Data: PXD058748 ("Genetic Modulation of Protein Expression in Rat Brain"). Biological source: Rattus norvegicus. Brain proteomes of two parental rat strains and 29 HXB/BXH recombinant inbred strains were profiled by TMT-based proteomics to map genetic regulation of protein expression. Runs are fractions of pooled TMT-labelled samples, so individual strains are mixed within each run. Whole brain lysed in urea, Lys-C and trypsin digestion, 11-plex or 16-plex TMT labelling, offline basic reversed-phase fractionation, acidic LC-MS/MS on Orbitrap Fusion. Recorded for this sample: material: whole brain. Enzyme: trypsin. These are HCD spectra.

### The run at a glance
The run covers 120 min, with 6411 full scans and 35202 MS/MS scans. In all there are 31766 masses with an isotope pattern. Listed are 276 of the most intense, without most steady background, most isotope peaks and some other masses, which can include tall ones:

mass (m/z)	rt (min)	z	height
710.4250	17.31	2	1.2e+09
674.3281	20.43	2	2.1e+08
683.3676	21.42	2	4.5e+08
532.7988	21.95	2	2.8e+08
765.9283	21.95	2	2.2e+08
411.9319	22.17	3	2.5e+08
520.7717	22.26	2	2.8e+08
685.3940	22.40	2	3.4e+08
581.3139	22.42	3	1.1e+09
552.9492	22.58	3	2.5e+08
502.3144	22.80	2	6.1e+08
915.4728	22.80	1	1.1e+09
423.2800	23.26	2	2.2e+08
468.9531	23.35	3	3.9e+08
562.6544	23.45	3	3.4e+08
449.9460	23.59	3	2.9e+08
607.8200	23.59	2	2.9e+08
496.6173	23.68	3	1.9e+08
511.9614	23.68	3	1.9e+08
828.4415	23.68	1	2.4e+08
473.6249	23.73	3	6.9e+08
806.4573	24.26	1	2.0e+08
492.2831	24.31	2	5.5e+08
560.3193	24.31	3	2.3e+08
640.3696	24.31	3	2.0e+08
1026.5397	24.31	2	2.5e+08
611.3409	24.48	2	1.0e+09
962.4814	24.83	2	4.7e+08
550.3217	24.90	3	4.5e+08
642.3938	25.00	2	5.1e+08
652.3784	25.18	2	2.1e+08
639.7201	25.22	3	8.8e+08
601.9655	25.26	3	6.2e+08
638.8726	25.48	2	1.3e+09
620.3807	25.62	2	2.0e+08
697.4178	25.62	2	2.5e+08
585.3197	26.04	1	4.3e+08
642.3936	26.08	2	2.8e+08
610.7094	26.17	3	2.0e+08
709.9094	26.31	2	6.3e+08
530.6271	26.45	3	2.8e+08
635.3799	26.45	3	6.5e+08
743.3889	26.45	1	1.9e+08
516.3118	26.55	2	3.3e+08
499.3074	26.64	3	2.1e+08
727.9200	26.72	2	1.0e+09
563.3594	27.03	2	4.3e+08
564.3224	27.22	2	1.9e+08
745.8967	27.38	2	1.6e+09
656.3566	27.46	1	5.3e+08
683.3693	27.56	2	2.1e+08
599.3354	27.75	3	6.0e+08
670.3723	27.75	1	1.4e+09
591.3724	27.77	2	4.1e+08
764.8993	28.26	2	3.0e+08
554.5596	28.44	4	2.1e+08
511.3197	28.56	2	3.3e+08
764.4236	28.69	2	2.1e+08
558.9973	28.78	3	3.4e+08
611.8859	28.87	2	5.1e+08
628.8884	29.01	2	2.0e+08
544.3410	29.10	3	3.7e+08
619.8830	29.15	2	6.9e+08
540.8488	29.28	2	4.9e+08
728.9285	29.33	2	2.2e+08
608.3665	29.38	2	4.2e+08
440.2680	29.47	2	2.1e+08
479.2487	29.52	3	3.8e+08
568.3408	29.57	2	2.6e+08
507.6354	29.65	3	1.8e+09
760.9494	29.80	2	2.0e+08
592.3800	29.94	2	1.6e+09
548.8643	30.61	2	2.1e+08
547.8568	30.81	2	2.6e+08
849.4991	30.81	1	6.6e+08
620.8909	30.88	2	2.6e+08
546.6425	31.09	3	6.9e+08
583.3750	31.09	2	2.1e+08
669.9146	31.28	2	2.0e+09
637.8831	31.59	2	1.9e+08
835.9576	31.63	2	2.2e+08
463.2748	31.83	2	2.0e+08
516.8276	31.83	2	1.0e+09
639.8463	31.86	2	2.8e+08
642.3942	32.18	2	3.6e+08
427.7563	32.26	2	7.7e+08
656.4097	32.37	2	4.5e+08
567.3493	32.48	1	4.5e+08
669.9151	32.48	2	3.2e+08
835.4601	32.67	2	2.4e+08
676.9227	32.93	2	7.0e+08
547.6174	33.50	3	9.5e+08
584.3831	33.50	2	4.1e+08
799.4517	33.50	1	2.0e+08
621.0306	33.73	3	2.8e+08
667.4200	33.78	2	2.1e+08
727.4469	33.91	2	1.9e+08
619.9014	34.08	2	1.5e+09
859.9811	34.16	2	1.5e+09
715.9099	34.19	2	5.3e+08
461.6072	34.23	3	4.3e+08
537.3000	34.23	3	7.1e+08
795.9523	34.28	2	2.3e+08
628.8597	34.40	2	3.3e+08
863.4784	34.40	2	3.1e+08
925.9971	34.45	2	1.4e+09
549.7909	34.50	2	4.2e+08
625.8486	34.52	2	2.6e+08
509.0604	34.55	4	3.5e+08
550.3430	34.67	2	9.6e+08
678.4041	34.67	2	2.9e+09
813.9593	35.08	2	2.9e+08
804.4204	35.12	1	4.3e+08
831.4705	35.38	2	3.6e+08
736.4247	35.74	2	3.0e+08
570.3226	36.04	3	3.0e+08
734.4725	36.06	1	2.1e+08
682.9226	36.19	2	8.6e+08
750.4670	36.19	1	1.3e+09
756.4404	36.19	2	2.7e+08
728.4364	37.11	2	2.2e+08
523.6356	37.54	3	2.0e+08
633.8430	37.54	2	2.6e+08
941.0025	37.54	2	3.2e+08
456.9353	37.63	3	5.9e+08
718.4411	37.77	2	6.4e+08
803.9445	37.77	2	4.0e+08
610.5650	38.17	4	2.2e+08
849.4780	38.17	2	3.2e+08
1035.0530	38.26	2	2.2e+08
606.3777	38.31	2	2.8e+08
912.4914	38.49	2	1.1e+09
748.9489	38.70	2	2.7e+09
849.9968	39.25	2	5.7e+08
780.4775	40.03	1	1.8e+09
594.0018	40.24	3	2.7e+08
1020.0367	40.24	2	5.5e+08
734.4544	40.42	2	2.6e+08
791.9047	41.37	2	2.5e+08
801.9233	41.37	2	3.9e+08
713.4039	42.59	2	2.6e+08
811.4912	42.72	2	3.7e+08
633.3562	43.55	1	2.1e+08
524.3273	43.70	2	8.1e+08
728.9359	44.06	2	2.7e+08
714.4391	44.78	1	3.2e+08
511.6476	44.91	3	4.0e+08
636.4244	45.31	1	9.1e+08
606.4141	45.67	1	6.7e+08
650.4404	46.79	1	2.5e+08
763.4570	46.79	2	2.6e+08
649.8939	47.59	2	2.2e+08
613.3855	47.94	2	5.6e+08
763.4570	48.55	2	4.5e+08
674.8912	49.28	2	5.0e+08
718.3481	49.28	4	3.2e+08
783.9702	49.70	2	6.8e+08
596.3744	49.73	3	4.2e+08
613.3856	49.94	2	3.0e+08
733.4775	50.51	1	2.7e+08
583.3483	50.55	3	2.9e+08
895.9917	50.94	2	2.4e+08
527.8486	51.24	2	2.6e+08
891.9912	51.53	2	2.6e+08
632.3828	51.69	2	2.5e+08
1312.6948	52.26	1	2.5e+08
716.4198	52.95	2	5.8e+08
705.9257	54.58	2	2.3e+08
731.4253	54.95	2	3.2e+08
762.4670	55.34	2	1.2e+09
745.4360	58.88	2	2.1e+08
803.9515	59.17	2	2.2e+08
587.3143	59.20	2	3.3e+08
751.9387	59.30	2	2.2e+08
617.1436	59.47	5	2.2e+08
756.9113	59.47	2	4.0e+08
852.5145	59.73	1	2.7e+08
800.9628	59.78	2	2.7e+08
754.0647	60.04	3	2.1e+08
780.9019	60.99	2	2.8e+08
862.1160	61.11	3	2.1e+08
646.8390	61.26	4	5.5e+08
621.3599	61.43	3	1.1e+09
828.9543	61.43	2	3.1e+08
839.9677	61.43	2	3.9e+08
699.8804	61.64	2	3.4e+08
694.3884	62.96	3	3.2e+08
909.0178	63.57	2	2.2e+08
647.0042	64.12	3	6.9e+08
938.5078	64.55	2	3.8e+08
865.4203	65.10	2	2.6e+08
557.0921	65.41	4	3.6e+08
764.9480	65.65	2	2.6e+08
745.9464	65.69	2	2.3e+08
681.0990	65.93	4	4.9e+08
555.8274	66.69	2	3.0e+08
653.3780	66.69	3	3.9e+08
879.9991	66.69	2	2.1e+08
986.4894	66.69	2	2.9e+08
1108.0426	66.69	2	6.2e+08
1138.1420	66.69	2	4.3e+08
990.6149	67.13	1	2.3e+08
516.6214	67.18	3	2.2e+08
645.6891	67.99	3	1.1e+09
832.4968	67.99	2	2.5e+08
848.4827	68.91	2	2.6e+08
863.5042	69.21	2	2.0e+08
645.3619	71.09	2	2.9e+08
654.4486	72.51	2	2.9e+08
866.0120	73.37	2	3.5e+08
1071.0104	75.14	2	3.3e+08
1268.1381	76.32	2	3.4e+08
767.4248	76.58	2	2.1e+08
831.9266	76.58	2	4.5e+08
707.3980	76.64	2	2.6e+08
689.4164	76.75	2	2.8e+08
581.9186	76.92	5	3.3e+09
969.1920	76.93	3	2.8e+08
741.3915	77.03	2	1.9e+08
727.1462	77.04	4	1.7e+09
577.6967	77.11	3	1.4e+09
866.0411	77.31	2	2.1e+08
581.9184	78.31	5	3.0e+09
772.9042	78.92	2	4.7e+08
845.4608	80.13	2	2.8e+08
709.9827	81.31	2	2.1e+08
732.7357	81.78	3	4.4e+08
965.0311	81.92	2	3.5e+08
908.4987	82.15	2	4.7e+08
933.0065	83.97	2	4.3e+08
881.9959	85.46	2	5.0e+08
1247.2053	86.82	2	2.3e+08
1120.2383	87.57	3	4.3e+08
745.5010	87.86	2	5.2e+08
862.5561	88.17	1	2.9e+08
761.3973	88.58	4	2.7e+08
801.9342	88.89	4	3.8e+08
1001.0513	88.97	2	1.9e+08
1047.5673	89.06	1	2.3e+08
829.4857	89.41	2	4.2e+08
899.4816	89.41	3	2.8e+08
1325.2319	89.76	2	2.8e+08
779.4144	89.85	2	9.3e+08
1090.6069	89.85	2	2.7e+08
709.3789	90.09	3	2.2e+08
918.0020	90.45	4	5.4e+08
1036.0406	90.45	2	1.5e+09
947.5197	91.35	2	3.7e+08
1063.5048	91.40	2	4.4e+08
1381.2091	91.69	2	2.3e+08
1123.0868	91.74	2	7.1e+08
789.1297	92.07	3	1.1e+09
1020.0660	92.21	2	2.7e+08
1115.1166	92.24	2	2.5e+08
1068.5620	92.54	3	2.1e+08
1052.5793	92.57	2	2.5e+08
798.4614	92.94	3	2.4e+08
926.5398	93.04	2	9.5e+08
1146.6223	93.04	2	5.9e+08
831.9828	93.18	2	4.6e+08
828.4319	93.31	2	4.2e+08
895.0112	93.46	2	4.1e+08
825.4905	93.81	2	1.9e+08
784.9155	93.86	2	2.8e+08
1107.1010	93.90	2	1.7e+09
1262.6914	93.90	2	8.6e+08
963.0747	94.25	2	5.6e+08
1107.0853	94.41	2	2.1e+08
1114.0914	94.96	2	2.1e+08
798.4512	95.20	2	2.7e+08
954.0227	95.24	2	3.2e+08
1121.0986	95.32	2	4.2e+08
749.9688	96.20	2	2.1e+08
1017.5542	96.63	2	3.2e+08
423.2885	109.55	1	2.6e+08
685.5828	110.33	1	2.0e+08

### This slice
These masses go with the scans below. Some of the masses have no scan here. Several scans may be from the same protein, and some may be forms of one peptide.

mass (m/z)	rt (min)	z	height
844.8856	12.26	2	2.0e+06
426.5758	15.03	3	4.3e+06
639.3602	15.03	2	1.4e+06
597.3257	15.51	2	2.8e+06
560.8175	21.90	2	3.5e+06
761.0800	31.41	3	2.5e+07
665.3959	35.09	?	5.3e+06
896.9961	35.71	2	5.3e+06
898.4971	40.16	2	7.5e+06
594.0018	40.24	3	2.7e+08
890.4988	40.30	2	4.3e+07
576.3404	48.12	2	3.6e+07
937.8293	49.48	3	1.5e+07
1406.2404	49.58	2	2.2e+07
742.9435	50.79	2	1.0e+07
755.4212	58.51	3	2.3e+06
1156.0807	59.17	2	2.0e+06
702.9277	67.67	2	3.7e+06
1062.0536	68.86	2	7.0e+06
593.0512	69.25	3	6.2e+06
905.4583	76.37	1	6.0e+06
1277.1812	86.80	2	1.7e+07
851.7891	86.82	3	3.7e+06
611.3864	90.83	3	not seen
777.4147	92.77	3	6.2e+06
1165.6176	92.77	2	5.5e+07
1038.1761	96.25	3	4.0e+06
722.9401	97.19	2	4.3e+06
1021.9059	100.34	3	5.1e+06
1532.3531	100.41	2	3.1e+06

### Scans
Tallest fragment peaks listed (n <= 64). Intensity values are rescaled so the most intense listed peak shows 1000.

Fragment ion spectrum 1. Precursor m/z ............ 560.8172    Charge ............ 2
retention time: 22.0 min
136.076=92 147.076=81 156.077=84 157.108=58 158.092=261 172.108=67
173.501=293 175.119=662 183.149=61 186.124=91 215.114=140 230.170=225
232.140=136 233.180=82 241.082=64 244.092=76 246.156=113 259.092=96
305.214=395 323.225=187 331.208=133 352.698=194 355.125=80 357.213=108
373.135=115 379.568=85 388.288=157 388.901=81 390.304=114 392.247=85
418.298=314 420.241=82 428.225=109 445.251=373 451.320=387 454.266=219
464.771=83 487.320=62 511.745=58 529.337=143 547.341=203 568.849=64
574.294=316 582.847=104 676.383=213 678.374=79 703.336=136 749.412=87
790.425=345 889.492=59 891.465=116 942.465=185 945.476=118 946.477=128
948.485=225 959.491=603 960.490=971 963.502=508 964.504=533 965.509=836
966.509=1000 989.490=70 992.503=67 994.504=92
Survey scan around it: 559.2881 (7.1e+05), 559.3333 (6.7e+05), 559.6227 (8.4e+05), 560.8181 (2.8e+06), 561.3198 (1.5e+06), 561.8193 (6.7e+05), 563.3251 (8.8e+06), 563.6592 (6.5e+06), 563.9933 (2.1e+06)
Peaks accounted for:
175.119: y1 +R
232.140: y2 +G
331.208: y3 +V
445.251: y4 +N
574.294: y5 +E
703.336: y6 +E
418.298: b1 +[TMTpro]-I
547.341: b2 +E
676.383: b3 +E
790.425: b4 +N
889.492: b5 +V
157.108: y1-H2O
158.092: y1-NH3
215.114: y2-NH3
428.225: y4-NH3
390.304: a1
355.125: EEN-H2O internal
373.135: EEN internal
305.214: tag ion
Proposed peptide: [TMTpro]-IEENVGR - confident, 99%
From: Calcium-dependent secretion activator 1 (Cadps, Q62717)

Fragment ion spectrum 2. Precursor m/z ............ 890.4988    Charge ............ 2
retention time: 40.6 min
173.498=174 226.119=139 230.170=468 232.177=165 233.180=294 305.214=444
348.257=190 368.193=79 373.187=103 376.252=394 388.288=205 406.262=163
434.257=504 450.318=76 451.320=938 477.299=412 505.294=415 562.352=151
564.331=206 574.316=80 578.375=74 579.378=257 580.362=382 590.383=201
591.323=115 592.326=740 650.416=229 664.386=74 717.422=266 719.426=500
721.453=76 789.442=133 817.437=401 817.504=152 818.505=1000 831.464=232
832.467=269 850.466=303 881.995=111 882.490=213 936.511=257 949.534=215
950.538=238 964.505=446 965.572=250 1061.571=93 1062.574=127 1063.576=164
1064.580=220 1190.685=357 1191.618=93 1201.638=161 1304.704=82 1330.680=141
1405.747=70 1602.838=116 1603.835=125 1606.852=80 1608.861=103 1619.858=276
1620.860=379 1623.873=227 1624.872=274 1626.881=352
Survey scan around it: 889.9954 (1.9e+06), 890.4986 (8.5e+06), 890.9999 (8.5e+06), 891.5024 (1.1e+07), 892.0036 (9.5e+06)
Peaks accounted for:
451.320: y1 +K[TMTpro]
580.362: y2 +E
717.422: y3 +H
831.464: y4 +N
1061.571: y6 +MV
376.252: b1 +[TMTpro]-A
477.299: b2 +T
590.383: b3 +L
719.426: b4 +E
850.466: b5 +M
949.534: b6 +V
1063.576: b7 +N
562.352: y2-H2O
348.257: a1
305.214: tag ion
950.538: b6 isotope
Proposed peptide: [TMTpro]-ATLEMVNHEK[TMTpro] - confident, 99%
From: Neurofilament medium polypeptide (Nefm, P12839)

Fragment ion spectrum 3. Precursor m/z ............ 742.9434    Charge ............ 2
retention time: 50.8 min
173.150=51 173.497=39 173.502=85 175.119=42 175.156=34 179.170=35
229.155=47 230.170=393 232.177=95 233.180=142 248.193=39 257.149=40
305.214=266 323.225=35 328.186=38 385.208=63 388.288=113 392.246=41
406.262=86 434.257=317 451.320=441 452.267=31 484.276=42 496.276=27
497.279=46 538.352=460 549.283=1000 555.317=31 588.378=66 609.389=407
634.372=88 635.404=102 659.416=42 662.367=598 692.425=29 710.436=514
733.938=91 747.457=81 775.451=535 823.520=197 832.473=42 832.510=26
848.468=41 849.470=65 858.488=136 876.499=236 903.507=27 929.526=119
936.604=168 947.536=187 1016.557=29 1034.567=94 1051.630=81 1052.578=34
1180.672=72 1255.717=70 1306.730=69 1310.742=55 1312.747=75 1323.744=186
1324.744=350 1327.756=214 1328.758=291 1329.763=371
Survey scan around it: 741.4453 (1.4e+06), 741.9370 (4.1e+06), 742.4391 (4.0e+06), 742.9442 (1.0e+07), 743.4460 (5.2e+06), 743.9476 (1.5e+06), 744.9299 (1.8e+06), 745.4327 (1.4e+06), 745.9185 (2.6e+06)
Peaks accounted for:
451.320: y1 +K[TMTpro]
538.352: y2 +S
609.389: y3 +A
710.436: y4 +T
823.520: y5 +L
936.604: y6 +L
1051.630: y7 +D
434.257: b1 +[TMTpro]-E
549.283: b2 +D
662.367: b3 +L
775.451: b4 +L
876.499: b5 +T
947.536: b6 +A
1034.567: b7 +S
692.425: y4-H2O
858.488: b5-H2O
929.526: b6-H2O
1016.557: b7-H2O
406.262: a1
634.372: a3
747.457: a4
733.938: precursor-H2O++
305.214: tag ion
Proposed peptide: [TMTpro]-EDLLTASK[TMTpro] - confident, 99%
From: Microtubule-associated protein 2 (Map2, P15146)

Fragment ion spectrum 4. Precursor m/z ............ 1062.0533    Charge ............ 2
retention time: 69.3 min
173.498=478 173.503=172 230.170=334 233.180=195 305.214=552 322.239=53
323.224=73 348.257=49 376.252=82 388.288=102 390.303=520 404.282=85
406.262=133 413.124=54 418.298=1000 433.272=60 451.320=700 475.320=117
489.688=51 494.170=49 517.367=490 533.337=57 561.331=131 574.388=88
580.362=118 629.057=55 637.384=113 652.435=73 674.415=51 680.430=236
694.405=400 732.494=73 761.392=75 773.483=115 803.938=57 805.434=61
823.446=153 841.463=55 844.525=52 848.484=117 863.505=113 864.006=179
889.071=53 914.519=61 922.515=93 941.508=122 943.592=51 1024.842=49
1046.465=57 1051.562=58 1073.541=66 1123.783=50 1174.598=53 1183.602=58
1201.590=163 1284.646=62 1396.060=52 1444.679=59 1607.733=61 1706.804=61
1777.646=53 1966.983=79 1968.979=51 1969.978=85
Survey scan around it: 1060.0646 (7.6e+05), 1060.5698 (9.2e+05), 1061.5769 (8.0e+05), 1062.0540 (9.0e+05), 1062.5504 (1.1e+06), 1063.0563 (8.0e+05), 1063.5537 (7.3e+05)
Peaks accounted for:
451.320: y1 +K[TMTpro]
580.362: y2 +E
637.384: y3 +G
694.405: y4 +G
823.446: y5 +E
922.515: y6 +V
1051.562: y7 +E
418.298: b1 +[TMTpro]-I
517.367: b2 +V
680.430: b3 +Y
941.508: b5 +C[Carbamidomethyl]T
1201.590: b7 +ME
805.434: y5-H2O
390.303: a1
652.435: a3
305.214: tag ion
Proposed peptide: [TMTpro]-IVYC[Carbamidomethyl]TMEVEGGEK[TMTpro] - confident, 99%
From: Calcium-dependent secretion activator 1 (Cadps, Q62717)

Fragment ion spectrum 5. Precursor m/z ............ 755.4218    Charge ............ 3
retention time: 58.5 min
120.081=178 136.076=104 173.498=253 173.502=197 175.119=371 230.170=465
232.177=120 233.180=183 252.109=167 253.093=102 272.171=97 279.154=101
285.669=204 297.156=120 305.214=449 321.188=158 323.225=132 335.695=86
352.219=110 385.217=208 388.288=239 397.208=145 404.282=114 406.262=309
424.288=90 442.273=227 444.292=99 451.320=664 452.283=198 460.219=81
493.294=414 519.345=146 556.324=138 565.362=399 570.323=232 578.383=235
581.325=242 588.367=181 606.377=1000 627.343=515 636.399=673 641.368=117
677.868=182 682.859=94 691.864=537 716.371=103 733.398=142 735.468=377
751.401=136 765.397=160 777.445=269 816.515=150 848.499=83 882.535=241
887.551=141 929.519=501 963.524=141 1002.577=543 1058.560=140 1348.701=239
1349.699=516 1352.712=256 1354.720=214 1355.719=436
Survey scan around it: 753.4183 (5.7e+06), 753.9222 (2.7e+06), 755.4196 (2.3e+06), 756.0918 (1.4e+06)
Peaks accounted for:
451.320: y1 +K[TMTpro]
565.362: y2 +N
636.399: y3 +A
735.468: y4 +V
882.535: y5 +F
406.262: b1 +[TMTpro]-T
493.294: b2 +S
606.377: b3 +I
816.515: b5 +PI
887.551: b6 +A
1002.577: b7 +D
570.323: b8++ +H
627.343: b9++ +N
691.864: b10++ +E
765.397: b11++ +F
588.367: b3-H2O
682.859: b10-H2O++
578.383: a3
252.109: HN internal
253.093: DH internal
397.208: PIAD internal
120.081: F immonium
305.214: tag ion
Proposed peptide: [TMTpro]-TSIPIADHNEFVANK[TMTpro] - confident, 99%
From: AT hook containing transcription factor 1 (Ahctf1, A0A0G2K160)

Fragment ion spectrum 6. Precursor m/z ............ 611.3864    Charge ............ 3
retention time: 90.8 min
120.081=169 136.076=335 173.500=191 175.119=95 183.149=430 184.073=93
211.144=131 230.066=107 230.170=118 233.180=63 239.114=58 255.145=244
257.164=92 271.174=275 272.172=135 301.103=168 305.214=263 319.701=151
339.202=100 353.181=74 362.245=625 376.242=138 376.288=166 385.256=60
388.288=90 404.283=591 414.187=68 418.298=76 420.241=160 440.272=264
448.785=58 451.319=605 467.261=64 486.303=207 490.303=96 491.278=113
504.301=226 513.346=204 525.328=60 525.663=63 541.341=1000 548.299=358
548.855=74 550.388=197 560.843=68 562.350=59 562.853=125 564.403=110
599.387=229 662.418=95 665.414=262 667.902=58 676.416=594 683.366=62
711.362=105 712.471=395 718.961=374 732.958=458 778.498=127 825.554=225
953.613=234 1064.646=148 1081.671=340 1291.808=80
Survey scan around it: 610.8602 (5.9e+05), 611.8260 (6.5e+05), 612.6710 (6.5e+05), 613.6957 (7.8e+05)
Peaks accounted for:
175.119: y1 +R
272.172: y2 +P
385.256: y3 +L
486.303: y4 +T
599.387: y5 +I
712.471: y6 +L
825.554: y7 +I
953.613: y8 +Q
1081.671: y9 +Q
1291.808: y11 +PI
404.283: b1 +[TMTpro]-V
541.341: b2 +H
271.174: b2++
319.701: b3++ +P
376.242: b4++ +I
440.272: b5++ +Q
504.301: b6++ +Q
560.843: b7++ +I
255.145: y2-NH3
1064.646: y9-NH3
665.414: b9-NH3++
376.288: a1
513.346: a2
183.149: PI-CO internal
211.144: PI internal
339.202: PIQ internal
467.261: PIQQ internal
305.214: tag ion
Proposed peptide: [TMTpro]-VHPIQQILITLPR - confident, 99%
From: SLIT-ROBO Rho GTPase activating protein 3 (Srgap3, A0A8I6GHT9)

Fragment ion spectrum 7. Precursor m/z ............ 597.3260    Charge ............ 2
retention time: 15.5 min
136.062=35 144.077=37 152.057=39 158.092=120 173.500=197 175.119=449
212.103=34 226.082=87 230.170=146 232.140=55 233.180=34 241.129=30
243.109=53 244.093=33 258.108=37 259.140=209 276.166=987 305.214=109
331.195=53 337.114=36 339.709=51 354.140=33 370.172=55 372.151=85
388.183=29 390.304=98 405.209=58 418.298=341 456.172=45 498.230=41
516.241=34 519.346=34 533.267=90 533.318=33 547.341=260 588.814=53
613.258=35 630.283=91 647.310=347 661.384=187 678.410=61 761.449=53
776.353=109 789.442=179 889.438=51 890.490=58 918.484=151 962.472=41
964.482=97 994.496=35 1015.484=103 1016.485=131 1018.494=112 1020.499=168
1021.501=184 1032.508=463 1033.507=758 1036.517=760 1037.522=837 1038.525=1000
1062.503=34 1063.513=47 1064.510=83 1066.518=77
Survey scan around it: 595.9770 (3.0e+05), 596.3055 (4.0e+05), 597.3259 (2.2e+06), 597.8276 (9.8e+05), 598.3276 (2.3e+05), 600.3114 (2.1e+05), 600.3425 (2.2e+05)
Peaks accounted for:
175.119: y1 +R
276.166: y2 +T
405.209: y3 +E
533.267: y4 +Q
647.310: y5 +N
776.353: y6 +E
418.298: b1 +[TMTpro]-L
547.341: b2 +E
661.384: b3 +N
789.442: b4 +Q
918.484: b5 +E
158.092: y1-NH3
259.140: y2-NH3
388.183: y3-NH3
516.241: y4-NH3
630.283: y5-NH3
390.304: a1
519.346: a2
761.449: a4
890.490: a5
588.814: precursor-NH3++
354.140: ENQ-H2O internal
372.151: ENQ internal
305.214: tag ion
Proposed peptide: [TMTpro]-LENQETR - confident, 99%
From: Rho GTPase-activating protein 26 (Arhgap26, A0A8I6APL5)

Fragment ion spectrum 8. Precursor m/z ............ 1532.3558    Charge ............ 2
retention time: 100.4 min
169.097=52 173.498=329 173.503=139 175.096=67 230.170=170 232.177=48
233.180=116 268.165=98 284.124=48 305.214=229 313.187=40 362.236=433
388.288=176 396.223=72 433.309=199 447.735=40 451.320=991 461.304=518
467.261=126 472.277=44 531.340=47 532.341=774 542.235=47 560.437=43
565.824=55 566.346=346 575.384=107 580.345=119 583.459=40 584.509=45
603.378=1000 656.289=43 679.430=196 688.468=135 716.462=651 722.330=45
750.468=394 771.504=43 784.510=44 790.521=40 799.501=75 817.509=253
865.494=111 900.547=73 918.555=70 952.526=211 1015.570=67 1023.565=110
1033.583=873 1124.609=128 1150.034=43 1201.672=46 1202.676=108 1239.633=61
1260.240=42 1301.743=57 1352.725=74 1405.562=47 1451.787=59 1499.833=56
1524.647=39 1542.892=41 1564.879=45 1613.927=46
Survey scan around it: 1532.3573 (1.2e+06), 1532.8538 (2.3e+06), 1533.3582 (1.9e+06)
Peaks accounted for:
451.320: y1 +K[TMTpro]
566.346: y2 +D
679.430: y3 +L
750.468: y4 +A
865.494: y5 +D
952.526: y6 +S
1023.565: y7 +A
1124.609: y8 +T
1239.633: y9 +D
1352.725: y10 +L
1451.787: y11 +V
1564.879: y12 +I
362.236: b1 +[TMTpro]-G
461.304: b2 +V
532.341: b3 +A
603.378: b4 +A
716.462: b5 +L
817.509: b6 +T
918.555: b7 +T
1033.583: b8 +D
1201.672: b10 +PA
1499.833: b13 +VQA
799.501: b6-H2O
900.547: b7-H2O
1015.570: b8-H2O
433.309: a2
575.384: a4
688.468: a5
169.097: PA internal
268.165: PAV internal
284.124: DPA internal
313.187: QAI internal
396.223: PAVQ internal
467.261: PAVQA internal
580.345: PAVQAI internal
305.214: tag ion
Proposed peptide: [TMTpro]-GVAALTTDPAVQAIVLDTASDALDK[TMTpro] - confident, 99%
From: Talin 1 (Tln1, G3V852)

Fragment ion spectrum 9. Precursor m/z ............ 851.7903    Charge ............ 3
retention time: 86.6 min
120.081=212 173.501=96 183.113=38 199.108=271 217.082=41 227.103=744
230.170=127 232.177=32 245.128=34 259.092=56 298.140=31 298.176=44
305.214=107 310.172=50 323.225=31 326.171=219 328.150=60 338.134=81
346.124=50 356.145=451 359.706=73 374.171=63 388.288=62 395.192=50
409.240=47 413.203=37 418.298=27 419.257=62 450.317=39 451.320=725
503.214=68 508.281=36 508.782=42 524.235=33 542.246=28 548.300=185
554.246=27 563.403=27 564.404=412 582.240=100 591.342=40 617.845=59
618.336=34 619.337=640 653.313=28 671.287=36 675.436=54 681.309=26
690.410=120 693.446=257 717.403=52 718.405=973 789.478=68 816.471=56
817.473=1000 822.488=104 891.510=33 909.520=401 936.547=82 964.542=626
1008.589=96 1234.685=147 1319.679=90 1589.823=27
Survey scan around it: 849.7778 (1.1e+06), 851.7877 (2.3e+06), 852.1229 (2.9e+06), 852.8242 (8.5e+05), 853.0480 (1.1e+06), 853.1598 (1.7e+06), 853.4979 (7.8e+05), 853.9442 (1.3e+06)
Peaks accounted for:
451.320: y1 +K[TMTpro]
564.404: y2 +L
693.446: y3 +E
822.488: y4 +E
909.520: y5 +S
1008.589: y6 +V
1234.685: y8 +PE
617.845: y8++
1589.823: y11 +PEE
419.257: b1 +[TMTpro]-N
548.300: b2 +E
619.337: b3 +A
718.405: b4 +V
817.473: b5 +V
964.542: b6 +F
1319.679: b9 +PEE
675.436: y3-H2O
891.510: y5-H2O
591.342: a3
690.410: a4
789.478: a5
936.547: a6
199.108: PE-CO internal
217.082: SE internal
227.103: PE internal
245.128: FP internal
259.092: EE internal
326.171: PEV internal
338.134: PEE-H2O internal
346.124: SEE internal
356.145: PEE internal
374.171: FPE internal
413.203: PEVS internal
503.214: FPEE internal
542.246: PEVSE internal
582.240: PEEPE internal
671.287: PEVSEE internal
681.309: PEEPEV internal
120.081: F immonium
305.214: tag ion
Proposed peptide: [TMTpro]-NEAVVFPEEPEVSEELK[TMTpro] - confident, 99%
From: Calcium/calmodulin-dependent protein kinase kinase 1 (Camkk1, P97756)

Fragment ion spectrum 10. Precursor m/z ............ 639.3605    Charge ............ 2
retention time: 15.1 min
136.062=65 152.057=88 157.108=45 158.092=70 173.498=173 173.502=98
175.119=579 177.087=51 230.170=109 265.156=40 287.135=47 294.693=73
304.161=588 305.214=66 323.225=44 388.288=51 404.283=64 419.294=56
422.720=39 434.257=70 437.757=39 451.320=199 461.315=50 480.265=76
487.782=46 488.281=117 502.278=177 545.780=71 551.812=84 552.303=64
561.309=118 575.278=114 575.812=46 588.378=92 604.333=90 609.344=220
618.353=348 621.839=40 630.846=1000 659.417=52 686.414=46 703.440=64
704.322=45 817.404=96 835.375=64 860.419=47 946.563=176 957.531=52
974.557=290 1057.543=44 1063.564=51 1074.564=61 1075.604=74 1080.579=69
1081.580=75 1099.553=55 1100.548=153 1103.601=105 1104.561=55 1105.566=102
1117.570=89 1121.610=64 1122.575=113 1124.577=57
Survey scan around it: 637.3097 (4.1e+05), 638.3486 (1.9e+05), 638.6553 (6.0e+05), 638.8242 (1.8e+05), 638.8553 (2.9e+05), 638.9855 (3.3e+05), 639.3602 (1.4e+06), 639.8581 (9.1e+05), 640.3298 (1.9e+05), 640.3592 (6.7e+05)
Peaks accounted for:
175.119: y1 +R
304.161: y2 +E
575.278: y5 +AAE
704.322: y6 +E
817.404: y7 +L
461.315: b1 +[TMTpro]-R
703.440: b3 +LE
974.557: b6 +AAE
487.782: b6++
1103.601: b7 +E
552.303: b7++
157.108: y1-H2O
158.092: y1-NH3
287.135: y2-NH3
686.414: b3-NH3
957.531: b6-NH3
946.563: a6
1075.604: a7
630.846: precursor-NH3++
305.214: tag ion
Proposed peptide: [TMTpro]-RLEAAEER - fairly confident, 90%
From: Stathmin-3 (Stmn3, Q9JHU6)

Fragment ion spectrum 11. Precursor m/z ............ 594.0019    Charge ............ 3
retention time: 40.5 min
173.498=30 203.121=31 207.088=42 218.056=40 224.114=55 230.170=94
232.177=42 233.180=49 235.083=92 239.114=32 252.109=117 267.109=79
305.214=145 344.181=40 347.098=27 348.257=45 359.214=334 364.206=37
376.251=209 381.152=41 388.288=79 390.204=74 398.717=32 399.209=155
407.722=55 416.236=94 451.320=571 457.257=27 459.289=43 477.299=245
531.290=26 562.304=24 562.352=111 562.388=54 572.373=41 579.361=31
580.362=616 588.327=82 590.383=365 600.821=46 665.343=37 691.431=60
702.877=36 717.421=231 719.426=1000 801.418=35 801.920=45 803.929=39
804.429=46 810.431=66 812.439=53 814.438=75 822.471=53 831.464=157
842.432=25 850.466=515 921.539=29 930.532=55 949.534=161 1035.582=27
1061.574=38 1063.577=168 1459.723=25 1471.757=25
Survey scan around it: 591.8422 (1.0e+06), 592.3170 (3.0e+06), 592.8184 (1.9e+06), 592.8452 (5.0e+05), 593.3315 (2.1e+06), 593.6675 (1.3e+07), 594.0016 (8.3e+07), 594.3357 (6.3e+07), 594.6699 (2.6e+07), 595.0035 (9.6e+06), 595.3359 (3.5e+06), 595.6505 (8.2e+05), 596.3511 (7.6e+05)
Same neutral mass as scan 2, at another charge and at about the same time. Recurring here: that scan's b5, b6, b7, y1, y2, y3, y4 and y6.
Peaks accounted for:
451.320: y1 +K[TMTpro]
580.362: y2 +E
717.421: y3 +H
359.214: y3++
831.464: y4 +N
416.236: y4++
930.532: y5 +V
1061.574: y6 +M
531.290: y6++
702.877: y9++ +TLE
376.251: b1 +[TMTpro]-A
477.299: b2 +T
590.383: b3 +L
719.426: b4 +E
850.466: b5 +M
949.534: b6 +V
1063.577: b7 +N
600.821: b8++ +H
665.343: b9++ +E
562.352: y2-H2O
814.438: y4-NH3
407.722: y4-NH3++
457.257: y5-NH3++
459.289: b2-H2O
572.373: b3-H2O
348.257: a1
562.388: a3
691.431: a4
822.471: a5
921.539: a6
1035.582: a7
588.327: precursor-NH3+++
224.114: NH-CO internal
239.114: HE-CO internal
252.109: NH internal
267.109: HE internal
344.181: TLE internal
381.152: NHE internal
305.214: tag ion
Proposed peptide: [TMTpro]-ATLEMVNHEK[TMTpro] - confident, 99%
From: Neurofilament medium polypeptide (Nefm, P12839)

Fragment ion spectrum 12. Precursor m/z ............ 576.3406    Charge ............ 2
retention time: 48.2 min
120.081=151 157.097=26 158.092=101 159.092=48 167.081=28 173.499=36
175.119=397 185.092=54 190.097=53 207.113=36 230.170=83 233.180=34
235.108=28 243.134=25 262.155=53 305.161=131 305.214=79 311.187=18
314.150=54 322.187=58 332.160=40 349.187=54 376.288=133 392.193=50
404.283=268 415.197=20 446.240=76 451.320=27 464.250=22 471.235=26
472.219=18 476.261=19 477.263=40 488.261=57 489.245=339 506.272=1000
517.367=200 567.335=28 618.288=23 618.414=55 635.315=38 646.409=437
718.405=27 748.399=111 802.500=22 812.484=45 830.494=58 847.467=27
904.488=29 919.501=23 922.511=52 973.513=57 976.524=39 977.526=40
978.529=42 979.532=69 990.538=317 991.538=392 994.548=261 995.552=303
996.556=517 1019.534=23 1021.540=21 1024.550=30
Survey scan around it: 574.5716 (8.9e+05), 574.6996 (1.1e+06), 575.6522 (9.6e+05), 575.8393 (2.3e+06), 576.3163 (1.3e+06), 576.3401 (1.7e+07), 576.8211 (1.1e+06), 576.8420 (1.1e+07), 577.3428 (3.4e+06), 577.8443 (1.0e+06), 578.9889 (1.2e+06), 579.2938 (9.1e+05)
Peaks accounted for:
175.119: y1 +R
322.187: y2 +F
506.272: y4 +PS
635.315: y5 +E
748.399: y6 +I
404.283: b1 +[TMTpro]-V
517.367: b2 +I
646.409: b3 +E
830.494: b5 +PS
158.092: y1-NH3
305.161: y2-NH3
392.193: y3-NH3
488.261: y4-H2O
489.245: y4-NH3
618.288: y5-NH3
812.484: b5-H2O
376.288: a1
618.414: a3
802.500: a5
567.335: precursor-H2O++
157.097: PS-CO internal
167.081: PS-H2O internal
185.092: PS internal
207.113: SF-CO internal
235.108: SF internal
243.134: IE internal
314.150: PSF-H2O internal
332.160: PSF internal
120.081: F immonium
305.214: tag ion
Proposed peptide: [TMTpro]-VIEPSFR - leaning, 65% / [TMTpro]-VIEPFSR - doubtful, 10% / other - doubtful, 25%

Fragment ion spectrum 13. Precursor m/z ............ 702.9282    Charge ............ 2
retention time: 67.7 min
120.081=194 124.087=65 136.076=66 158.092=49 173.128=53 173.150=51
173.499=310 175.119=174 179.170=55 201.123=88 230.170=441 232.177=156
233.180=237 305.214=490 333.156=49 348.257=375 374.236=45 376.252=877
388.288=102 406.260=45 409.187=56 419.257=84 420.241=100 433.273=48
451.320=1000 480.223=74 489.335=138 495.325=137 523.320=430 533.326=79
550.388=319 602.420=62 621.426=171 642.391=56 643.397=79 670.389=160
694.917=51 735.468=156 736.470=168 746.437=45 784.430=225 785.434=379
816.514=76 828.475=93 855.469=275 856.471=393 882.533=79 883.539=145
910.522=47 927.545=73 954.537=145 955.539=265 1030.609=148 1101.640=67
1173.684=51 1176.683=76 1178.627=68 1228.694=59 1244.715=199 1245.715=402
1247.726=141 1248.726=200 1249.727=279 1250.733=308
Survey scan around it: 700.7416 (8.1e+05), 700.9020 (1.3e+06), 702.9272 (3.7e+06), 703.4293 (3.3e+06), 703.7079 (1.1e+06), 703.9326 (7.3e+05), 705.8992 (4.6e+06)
Peaks accounted for:
451.320: y1 +K[TMTpro]
550.388: y2 +V
621.426: y3 +A
735.468: y4 +N
882.533: y5 +F
376.252: b1 +[TMTpro]-A
523.320: b2 +F
670.389: b3 +F
784.430: b4 +N
855.469: b5 +A
954.537: b6 +V
348.257: a1
495.325: a2
642.391: a3
333.156: FNA internal
409.187: FFN internal
480.223: FFNA internal
120.081: F immonium
305.214: tag ion
Proposed peptide: [TMTpro]-AFFNAVK[TMTpro] - confident, 99%
From: Calcium-dependent secretion activator 1 (Cadps, Q62717)

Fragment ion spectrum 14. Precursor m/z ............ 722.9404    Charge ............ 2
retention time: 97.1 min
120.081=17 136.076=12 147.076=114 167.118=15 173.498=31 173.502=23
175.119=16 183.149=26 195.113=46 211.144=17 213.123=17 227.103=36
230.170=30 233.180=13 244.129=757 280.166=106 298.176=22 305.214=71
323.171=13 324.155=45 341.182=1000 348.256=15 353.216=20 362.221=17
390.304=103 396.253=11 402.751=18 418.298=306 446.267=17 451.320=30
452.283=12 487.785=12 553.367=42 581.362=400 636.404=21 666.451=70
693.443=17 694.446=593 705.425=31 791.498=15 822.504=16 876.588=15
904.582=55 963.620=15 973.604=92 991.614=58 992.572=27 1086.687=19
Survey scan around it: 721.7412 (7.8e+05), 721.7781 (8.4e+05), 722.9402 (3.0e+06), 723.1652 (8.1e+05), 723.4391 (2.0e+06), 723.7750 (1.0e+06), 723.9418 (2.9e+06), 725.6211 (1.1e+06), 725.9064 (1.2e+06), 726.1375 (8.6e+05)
Peaks accounted for:
147.076: y1 +Q
244.129: y2 +P
341.182: y3 +P
418.298: b1 +[TMTpro]-I
581.362: b2 +Y
694.446: b3 +L
791.498: b4 +P
904.582: b5 +L
991.614: b6 +S
227.103: y2-NH3
323.171: y3-H2O
324.155: y3-NH3
973.604: b6-H2O
1086.687: b7-H2O
390.304: a1
553.367: a2
666.451: a3
876.588: a5
963.620: a6
167.118: PP-CO internal
183.149: LP-CO internal
195.113: PP internal
211.144: LP internal
280.166: PLS-H2O internal
298.176: PLS internal
136.076: Y immonium
305.214: tag ion
Proposed peptide: [TMTpro]-IYLPLSLPPQ - confident, 99%
From: ATP synthase complex subunit 8 (Mt-atp8, Q5UAJ5)

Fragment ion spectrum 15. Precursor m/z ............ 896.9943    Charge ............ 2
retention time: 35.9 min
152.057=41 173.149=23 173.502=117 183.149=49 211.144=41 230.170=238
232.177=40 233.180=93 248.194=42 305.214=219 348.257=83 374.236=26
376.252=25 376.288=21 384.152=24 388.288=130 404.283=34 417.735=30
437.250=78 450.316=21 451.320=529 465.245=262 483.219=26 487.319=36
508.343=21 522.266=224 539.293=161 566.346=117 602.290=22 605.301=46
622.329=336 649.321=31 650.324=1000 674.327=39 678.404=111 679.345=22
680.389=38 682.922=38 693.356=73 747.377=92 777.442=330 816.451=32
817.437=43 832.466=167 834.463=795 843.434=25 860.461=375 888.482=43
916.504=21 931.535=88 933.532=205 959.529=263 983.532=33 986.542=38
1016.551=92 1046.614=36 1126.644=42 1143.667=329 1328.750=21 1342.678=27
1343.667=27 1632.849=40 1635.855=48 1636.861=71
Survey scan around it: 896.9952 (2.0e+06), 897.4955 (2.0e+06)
Peaks accounted for:
451.320: y1 +K[TMTpro]
566.346: y2 +D
680.389: y3 +N
777.442: y4 +P
834.463: y5 +G
417.735: y5++
933.532: y6 +V
1046.614: y7 +L
1143.667: y8 +P
1328.750: y10 +GQ
465.245: b1 +[TMTpro]-C[Carbamidomethyl]
522.266: b2 +G
650.324: b3 +Q
747.377: b4 +P
860.461: b5 +L
959.529: b6 +V
1016.551: b7 +G
1342.678: b10 +PND
816.451: y5-H2O
817.437: y5-NH3
916.504: y6-NH3
1126.644: y8-NH3
843.434: b5-NH3
437.250: a1
622.329: a3
832.466: a5
931.535: a6
888.482: precursor-NH3++
183.149: PL-CO internal
211.144: PL internal
384.152: GPND internal
305.214: tag ion
Proposed peptide: [TMTpro]-C[Carbamidomethyl]GQPLVGPNDK[TMTpro] - confident, 99%
From: phosphatidylinositol-3,5-bisphosphate 3-phosphatase (Mtmr1, A0A8I5Y1D5)

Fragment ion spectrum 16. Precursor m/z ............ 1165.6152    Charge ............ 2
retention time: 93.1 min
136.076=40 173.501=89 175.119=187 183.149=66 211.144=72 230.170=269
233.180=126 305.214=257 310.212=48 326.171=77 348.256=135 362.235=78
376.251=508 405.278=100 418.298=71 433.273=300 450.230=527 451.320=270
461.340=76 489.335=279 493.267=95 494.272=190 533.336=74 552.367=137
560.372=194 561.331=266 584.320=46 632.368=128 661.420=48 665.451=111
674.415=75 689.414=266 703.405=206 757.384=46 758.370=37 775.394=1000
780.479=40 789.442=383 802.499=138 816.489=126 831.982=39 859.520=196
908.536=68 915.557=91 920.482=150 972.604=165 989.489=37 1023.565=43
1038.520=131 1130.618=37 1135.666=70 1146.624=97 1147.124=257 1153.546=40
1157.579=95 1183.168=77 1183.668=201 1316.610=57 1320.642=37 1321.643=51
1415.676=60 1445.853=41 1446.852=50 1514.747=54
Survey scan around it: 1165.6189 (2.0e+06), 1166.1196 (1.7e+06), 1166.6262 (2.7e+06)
Peaks accounted for:
175.119: y1 +R
494.272: y4 +TFA
1038.520: y9
1153.546: y10 +D
1316.610: y11 +Y
1415.676: y12 +V
1514.747: y13 +V
362.235: b1 +[TMTpro]-G
433.273: b2 +A
561.331: b3 +Q
632.368: b4 +A
703.405: b5 +A
816.489: b6 +I
915.557: b7 +V
405.278: a2
533.336: a3
136.076: Y immonium
305.214: tag ion
Proposed peptide: [TMTpro]-GAQAAIVVYDITNTDTFAR - confident, 99%
From: small monomeric GTPase (Rab5c, F7ERX6)

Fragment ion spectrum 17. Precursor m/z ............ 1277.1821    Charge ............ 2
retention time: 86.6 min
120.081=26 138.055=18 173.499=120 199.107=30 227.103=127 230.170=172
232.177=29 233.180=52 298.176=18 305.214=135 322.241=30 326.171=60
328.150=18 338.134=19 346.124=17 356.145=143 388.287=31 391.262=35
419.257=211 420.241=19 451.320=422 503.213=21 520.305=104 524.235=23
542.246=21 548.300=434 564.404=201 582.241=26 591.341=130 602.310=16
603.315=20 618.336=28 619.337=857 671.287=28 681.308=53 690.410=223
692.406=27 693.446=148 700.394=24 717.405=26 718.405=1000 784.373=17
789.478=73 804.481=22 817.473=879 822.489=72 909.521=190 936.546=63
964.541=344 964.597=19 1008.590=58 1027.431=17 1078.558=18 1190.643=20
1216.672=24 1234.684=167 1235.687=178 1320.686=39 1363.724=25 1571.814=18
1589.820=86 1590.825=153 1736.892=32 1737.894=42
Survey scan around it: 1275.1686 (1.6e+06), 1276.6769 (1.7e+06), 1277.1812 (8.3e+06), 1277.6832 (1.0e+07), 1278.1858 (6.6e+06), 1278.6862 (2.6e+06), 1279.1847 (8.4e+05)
The same neutral mass as scan 9, at another charge and at about the same time. Shared peaks include scan 9's y1, y2, y3, y4, y5, y6, y8 and y11.
Peaks accounted for:
451.320: y1 +K[TMTpro]
564.404: y2 +L
693.446: y3 +E
822.489: y4 +E
909.521: y5 +S
1008.590: y6 +V
1234.684: y8 +PE
1363.724: y9 +E
1589.820: y11 +PE
1736.892: y12 +F
419.257: b1 +[TMTpro]-N
548.300: b2 +E
619.337: b3 +A
718.405: b4 +V
817.473: b5 +V
964.541: b6 +F
1190.643: b8 +PE
804.481: y4-H2O
1216.672: y8-H2O
1571.814: y11-H2O
602.310: b3-NH3
700.394: b4-H2O
391.262: a1
520.305: a2
591.341: a3
690.410: a4
789.478: a5
936.546: a6
199.107: PE-CO internal
227.103: PE internal
326.171: PEV internal
338.134: PEE-H2O internal
346.124: SEE internal
356.145: PEE internal
503.213: FPEE internal
542.246: PEVSE internal
582.241: PEEPE internal
671.287: PEVSEE internal
681.308: PEEPEV internal
120.081: F immonium
305.214: tag ion
1235.687: y8 isotope
1590.825: y11 isotope
1737.894: y12 isotope
Proposed peptide: [TMTpro]-NEAVVFPEEPEVSEELK[TMTpro] - confident, 99%
From: Calcium/calmodulin-dependent protein kinase kinase 1 (Camkk1, P97756)

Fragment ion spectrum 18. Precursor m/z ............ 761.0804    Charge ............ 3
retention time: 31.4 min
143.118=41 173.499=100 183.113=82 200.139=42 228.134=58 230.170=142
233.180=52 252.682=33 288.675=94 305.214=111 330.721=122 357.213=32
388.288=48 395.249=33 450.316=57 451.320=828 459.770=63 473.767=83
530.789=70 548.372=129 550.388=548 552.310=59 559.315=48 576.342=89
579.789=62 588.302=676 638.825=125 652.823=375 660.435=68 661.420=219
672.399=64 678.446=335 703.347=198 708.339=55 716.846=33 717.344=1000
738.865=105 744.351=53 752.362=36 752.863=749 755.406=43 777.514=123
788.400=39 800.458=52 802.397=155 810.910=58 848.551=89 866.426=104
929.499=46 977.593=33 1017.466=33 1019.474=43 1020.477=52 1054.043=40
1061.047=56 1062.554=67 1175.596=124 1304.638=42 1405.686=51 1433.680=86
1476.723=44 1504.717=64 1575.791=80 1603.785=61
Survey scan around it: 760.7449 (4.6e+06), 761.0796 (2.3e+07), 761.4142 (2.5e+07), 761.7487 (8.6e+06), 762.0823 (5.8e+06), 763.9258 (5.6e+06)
Peaks accounted for:
451.320: y1 +K[TMTpro]
550.388: y2 +V
678.446: y3 +Q
777.514: y4 +V
848.551: y5 +A
977.593: y6 +E
576.342: b2 +[TMTpro]-RD
288.675: b2++
473.767: b5++ +IQE
530.789: b6++ +N
1175.596: b7 +D
588.302: b7++
1304.638: b8 +E
652.823: b8++
1433.680: b9 +E
717.344: b9++
1504.717: b10 +A
752.863: b10++
1603.785: b11 +V
802.397: b11++
866.426: b12++ +Q
660.435: y3-H2O
1575.791: y11-NH3
788.400: y11-NH3++
559.315: b2-NH3
672.399: b3-NH3
800.458: b4-NH3
929.499: b5-NH3
579.789: b7-NH3++
708.339: b9-H2O++
744.351: b10-NH3++
1405.686: a9
1476.723: a10
755.406: precursor-NH3+++
200.139: VQ-CO internal
228.134: VQ internal
305.214: tag ion
Proposed peptide: [TMTpro]-RDIQENDEEAVQVK[TMTpro] - confident, 99%
From: 26S proteasome non-ATPase regulatory subunit 11 (Psmd11, F1LMZ8)

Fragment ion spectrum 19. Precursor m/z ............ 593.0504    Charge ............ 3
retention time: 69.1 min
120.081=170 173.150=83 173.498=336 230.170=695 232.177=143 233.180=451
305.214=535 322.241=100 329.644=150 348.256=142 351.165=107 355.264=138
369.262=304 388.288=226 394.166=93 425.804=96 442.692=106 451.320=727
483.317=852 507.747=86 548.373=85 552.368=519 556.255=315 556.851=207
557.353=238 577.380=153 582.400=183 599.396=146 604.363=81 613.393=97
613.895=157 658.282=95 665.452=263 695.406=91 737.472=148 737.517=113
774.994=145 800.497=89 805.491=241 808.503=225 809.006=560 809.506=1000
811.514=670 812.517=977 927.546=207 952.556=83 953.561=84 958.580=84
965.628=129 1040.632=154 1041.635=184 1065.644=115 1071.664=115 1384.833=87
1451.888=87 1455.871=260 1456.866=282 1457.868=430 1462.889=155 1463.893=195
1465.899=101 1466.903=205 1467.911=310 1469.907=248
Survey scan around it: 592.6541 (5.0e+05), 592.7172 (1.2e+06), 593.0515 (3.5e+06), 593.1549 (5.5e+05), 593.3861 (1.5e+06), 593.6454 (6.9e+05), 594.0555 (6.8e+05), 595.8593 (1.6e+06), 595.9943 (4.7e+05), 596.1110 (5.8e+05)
Peaks accounted for:
451.320: y1 +K[TMTpro]
552.368: y2 +T
665.452: y3 +L
812.517: y4 +F
927.546: y5 +D
1040.632: y6 +I
737.517: b1 +[TMTpro]-K[TMTpro]
369.262: b1++
425.804: b2++ +I
965.628: b3 +D
483.317: b3++
556.851: b4++ +F
613.393: b5++ +L
120.081: F immonium
305.214: tag ion
557.353: b4++ isotope
1041.635: y6 isotope
Proposed peptide: [TMTpro]-K[TMTpro]IDFLTK[TMTpro] - confident, 99%
From: Prefoldin subunit 5 (Pfdn5_predicted, A6KCU4)

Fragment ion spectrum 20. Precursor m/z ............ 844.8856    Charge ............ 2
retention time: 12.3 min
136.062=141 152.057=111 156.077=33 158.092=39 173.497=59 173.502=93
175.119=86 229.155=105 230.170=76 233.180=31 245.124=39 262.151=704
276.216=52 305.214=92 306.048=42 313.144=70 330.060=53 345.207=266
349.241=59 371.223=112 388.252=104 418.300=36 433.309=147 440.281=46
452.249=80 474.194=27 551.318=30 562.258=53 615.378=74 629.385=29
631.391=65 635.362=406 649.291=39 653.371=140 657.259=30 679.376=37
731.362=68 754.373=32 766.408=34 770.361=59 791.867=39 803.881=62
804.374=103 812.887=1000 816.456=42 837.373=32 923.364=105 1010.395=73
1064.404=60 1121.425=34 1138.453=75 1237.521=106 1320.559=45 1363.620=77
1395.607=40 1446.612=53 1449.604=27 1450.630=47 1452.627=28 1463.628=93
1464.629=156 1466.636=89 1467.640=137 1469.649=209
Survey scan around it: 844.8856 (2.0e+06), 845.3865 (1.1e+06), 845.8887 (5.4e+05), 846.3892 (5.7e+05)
Peaks accounted for:
175.119: y1 +R
262.151: y2 +S
562.258: y5 +AND
649.291: y6 +S
923.364: y9 +GGC[Carbamidomethyl]
1010.395: y10 +S
1138.453: y11 +Q
1237.521: y12 +V
452.249: b1 +[TMTpro]-M[Oxidation]
551.318: b2 +V
679.376: b3 +Q
766.408: b4 +S
158.092: y1-NH3
245.124: y2-NH3
474.194: y4-NH3
1121.425: y11-NH3
615.378: b3-CH4SO
816.456: b6-CH4SO
1363.620: b11-CH4SO
812.887: precursor-CH4SO++
305.214: tag ion
Proposed peptide: [TMTpro]-M[Oxidation]VQSGGC[Carbamidomethyl]SANDSR - confident, 99%
From: Calcium-dependent secretion activator 1 (Cadps, Q62717)

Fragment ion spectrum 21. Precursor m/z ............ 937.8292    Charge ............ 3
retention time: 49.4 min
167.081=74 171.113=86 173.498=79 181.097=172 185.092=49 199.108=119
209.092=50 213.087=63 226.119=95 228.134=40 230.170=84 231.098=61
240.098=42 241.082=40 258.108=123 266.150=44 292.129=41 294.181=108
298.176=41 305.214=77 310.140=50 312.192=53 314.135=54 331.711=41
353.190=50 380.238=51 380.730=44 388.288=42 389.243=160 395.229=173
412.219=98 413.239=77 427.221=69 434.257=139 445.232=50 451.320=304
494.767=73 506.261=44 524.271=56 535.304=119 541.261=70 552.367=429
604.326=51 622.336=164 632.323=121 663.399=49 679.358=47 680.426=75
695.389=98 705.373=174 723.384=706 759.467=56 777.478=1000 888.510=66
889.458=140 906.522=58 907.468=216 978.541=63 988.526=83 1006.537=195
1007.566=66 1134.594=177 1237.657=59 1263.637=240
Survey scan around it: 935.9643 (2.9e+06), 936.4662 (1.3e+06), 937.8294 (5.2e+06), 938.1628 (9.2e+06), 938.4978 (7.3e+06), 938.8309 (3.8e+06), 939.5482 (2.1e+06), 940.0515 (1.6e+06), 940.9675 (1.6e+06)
Peaks accounted for:
451.320: y1 +K[TMTpro]
552.367: y2 +T
680.426: y3 +Q
777.478: y4 +P
389.243: y4++
906.522: y5 +E
1007.566: y6 +T
1237.657: y8 +TE
434.257: b1 +[TMTpro]-E
535.304: b2 +T
622.336: b3 +S
723.384: b4 +T
907.468: b6 +PS
1006.537: b7 +V
1134.594: b8 +Q
1263.637: b9 +E
663.399: y3-NH3
331.711: y3-H2O++
759.467: y4-H2O
380.238: y4-H2O++
380.730: y4-NH3++
888.510: y5-H2O
604.326: b3-H2O
705.373: b4-H2O
889.458: b6-H2O
988.526: b7-H2O
695.389: a4
978.541: a7
167.081: PS-H2O internal
171.113: TP-CO internal
181.097: TP-H2O internal
185.092: PS internal
199.108: TP internal
213.087: TE-H2O internal
226.119: PQ internal
228.134: VQ internal
231.098: TE internal
240.098: QE-H2O internal
258.108: QE internal
294.181: PTL-H2O internal
312.192: PTL internal
412.219: PSVQ internal
413.239: PTLT internal
445.232: TLTE internal
541.261: PSVQE internal
305.214: tag ion
Proposed peptide: [TMTpro]-ETSTPSVQEPTLTETEPQTK[TMTpro] - confident, 99%
From: Microtubule-associated protein 2 (Map2, P15146)

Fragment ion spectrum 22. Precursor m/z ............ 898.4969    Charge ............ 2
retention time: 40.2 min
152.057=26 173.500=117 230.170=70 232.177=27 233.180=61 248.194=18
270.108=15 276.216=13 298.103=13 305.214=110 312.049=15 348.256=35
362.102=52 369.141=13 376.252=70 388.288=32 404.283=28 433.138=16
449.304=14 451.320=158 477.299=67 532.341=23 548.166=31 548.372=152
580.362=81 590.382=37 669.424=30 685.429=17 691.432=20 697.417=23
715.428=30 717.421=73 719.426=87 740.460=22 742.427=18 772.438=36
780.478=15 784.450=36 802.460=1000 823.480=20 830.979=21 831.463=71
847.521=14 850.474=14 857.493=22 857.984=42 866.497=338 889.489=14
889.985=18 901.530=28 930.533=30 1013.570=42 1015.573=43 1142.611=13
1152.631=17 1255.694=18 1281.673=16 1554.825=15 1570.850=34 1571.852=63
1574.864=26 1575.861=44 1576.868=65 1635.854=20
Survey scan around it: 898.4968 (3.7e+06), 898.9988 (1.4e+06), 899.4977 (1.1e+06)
Compared with scan 11, this peptide measures about 16.00 Da heavier. Shared peaks include scan 11's b2, b3, b4, y1, y2, y3, y4 and y5.
Peaks accounted for:
451.320: y1 +K[TMTpro]
580.362: y2 +E
717.421: y3 +H
831.463: y4 +N
930.533: y5 +V
376.252: b1 +[TMTpro]-A
477.299: b2 +T
590.382: b3 +L
719.426: b4 +E
1013.570: y6-CH4SO
1142.611: y7-CH4SO
1255.694: y8-CH4SO
802.460: b5-CH4SO
901.530: b6-CH4SO
1015.573: b7-CH4SO
1152.631: b8-CH4SO
1281.673: b9-CH4SO
348.256: a1
449.304: a2
691.432: a4
866.497: precursor-CH4SO++
889.489: precursor-H2O++
889.985: precursor-NH3++
305.214: tag ion
Proposed peptide: [TMTpro]-ATLEM[Oxidation]VNHEK[TMTpro] - confident, 99%
From: Neurofilament medium polypeptide (Nefm, P12839)

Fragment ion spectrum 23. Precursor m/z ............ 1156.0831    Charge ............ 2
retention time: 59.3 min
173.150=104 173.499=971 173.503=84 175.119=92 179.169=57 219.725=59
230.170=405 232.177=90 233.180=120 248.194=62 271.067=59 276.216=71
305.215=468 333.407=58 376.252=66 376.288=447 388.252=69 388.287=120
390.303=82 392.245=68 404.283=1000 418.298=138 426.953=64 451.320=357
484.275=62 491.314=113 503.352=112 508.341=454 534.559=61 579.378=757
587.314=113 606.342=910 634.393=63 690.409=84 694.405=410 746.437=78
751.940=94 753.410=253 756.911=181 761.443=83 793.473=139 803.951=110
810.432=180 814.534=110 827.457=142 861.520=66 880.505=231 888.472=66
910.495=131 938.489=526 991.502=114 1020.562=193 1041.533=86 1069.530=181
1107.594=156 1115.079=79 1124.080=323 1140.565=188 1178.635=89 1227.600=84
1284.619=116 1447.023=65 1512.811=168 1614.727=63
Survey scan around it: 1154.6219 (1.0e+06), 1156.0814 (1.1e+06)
Peaks accounted for:
451.320: y1 +K[TMTpro]
508.341: y2 +G
579.378: y3 +A
694.405: y4 +D
793.473: y5 +V
880.505: y6 +S
404.283: b1 +[TMTpro]-V
491.314: b2 +S
606.342: b3 +D
753.410: b4 +F
810.432: b5 +G
938.489: b6 +Q
1069.530: b7 +M
1140.565: b8 +A
1227.600: b9 +S
1284.619: b10 +G
1020.562: y8-CH4SO
1107.594: y9-CH4SO
1178.635: y10-CH4SO
376.288: a1
910.495: a6
1041.533: a7
1124.080: precursor-CH4SO++
305.215: tag ion
Proposed peptide: [TMTpro]-VSDFGQMASGM[Oxidation]SVDAGK[TMTpro] - confident, 99%
From: Microtubule-associated protein 2 (Map2, P15146)

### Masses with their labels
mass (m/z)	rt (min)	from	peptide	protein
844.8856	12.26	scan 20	[TMTpro]-M[Oxidation]VQSGGC[Carbamidomethyl]SANDSR	Cadps
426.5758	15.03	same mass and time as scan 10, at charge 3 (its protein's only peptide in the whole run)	[TMTpro]-RLEAAEER	Stmn3 (rests on one peptide)
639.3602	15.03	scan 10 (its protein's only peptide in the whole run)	[TMTpro]-RLEAAEER	Stmn3 (rests on one peptide)
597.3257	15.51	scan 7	[TMTpro]-LENQETR	Arhgap26
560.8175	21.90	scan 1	[TMTpro]-IEENVGR	Cadps
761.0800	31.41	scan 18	[TMTpro]-RDIQENDEEAVQVK[TMTpro]	Psmd11
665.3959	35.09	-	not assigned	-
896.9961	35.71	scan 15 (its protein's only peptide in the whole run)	[TMTpro]-C[Carbamidomethyl]GQPLVGPNDK[TMTpro]	Mtmr1 (rests on one peptide)
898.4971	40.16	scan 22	[TMTpro]-ATLEM[Oxidation]VNHEK[TMTpro]	Nefm
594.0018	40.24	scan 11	[TMTpro]-ATLEMVNHEK[TMTpro]	Nefm
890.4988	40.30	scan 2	[TMTpro]-ATLEMVNHEK[TMTpro]	Nefm
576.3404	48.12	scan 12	[TMTpro]-VIEPSFR (uncertain)	-
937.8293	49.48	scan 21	[TMTpro]-ETSTPSVQEPTLTETEPQTK[TMTpro]	Map2
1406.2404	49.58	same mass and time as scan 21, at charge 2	[TMTpro]-ETSTPSVQEPTLTETEPQTK[TMTpro]	Map2
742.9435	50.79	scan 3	[TMTpro]-EDLLTASK[TMTpro]	Map2
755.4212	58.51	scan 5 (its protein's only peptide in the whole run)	[TMTpro]-TSIPIADHNEFVANK[TMTpro]	Ahctf1 (rests on one peptide)
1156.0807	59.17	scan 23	[TMTpro]-VSDFGQMASGM[Oxidation]SVDAGK[TMTpro]	Map2
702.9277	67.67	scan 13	[TMTpro]-AFFNAVK[TMTpro]	Cadps
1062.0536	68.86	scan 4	[TMTpro]-IVYC[Carbamidomethyl]TMEVEGGEK[TMTpro]	Cadps
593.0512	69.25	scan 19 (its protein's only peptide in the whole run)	[TMTpro]-K[TMTpro]IDFLTK[TMTpro]	Prefoldin subunit 5 (A6KCU4) (rests on one peptide)
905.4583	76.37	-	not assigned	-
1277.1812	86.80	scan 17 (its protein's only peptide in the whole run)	[TMTpro]-NEAVVFPEEPEVSEELK[TMTpro]	Camkk1 (rests on one peptide)
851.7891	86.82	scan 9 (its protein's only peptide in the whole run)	[TMTpro]-NEAVVFPEEPEVSEELK[TMTpro]	Camkk1 (rests on one peptide)
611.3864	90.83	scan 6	[TMTpro]-VHPIQQILITLPR	Srgap3
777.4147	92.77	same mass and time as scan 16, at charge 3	[TMTpro]-GAQAAIVVYDITNTDTFAR	Rab5c
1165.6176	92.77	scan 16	[TMTpro]-GAQAAIVVYDITNTDTFAR	Rab5c
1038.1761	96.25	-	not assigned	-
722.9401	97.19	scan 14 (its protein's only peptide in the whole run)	[TMTpro]-IYLPLSLPPQ	Mt-atp8 (rests on one peptide)
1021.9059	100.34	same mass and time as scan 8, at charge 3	[TMTpro]-GVAALTTDPAVQAIVLDTASDALDK[TMTpro]	Tln1
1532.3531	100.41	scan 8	[TMTpro]-GVAALTTDPAVQAIVLDTASDALDK[TMTpro]	Tln1

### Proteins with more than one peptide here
- Scans 1, 4, 13 and 20: 4 peptides of Calcium-dependent secretion activator 1 (Cadps, Q62717). These scans cover residues 194-206, 416-428, 589-595 and 857-863 of its 1289 residues.
- Scans 3, 21 and 23: 3 peptides of Microtubule-associated protein 2 (Map2, P15146). These scans cover residues 151-158, 422-441 and 1057-1073 of its 1861 residues.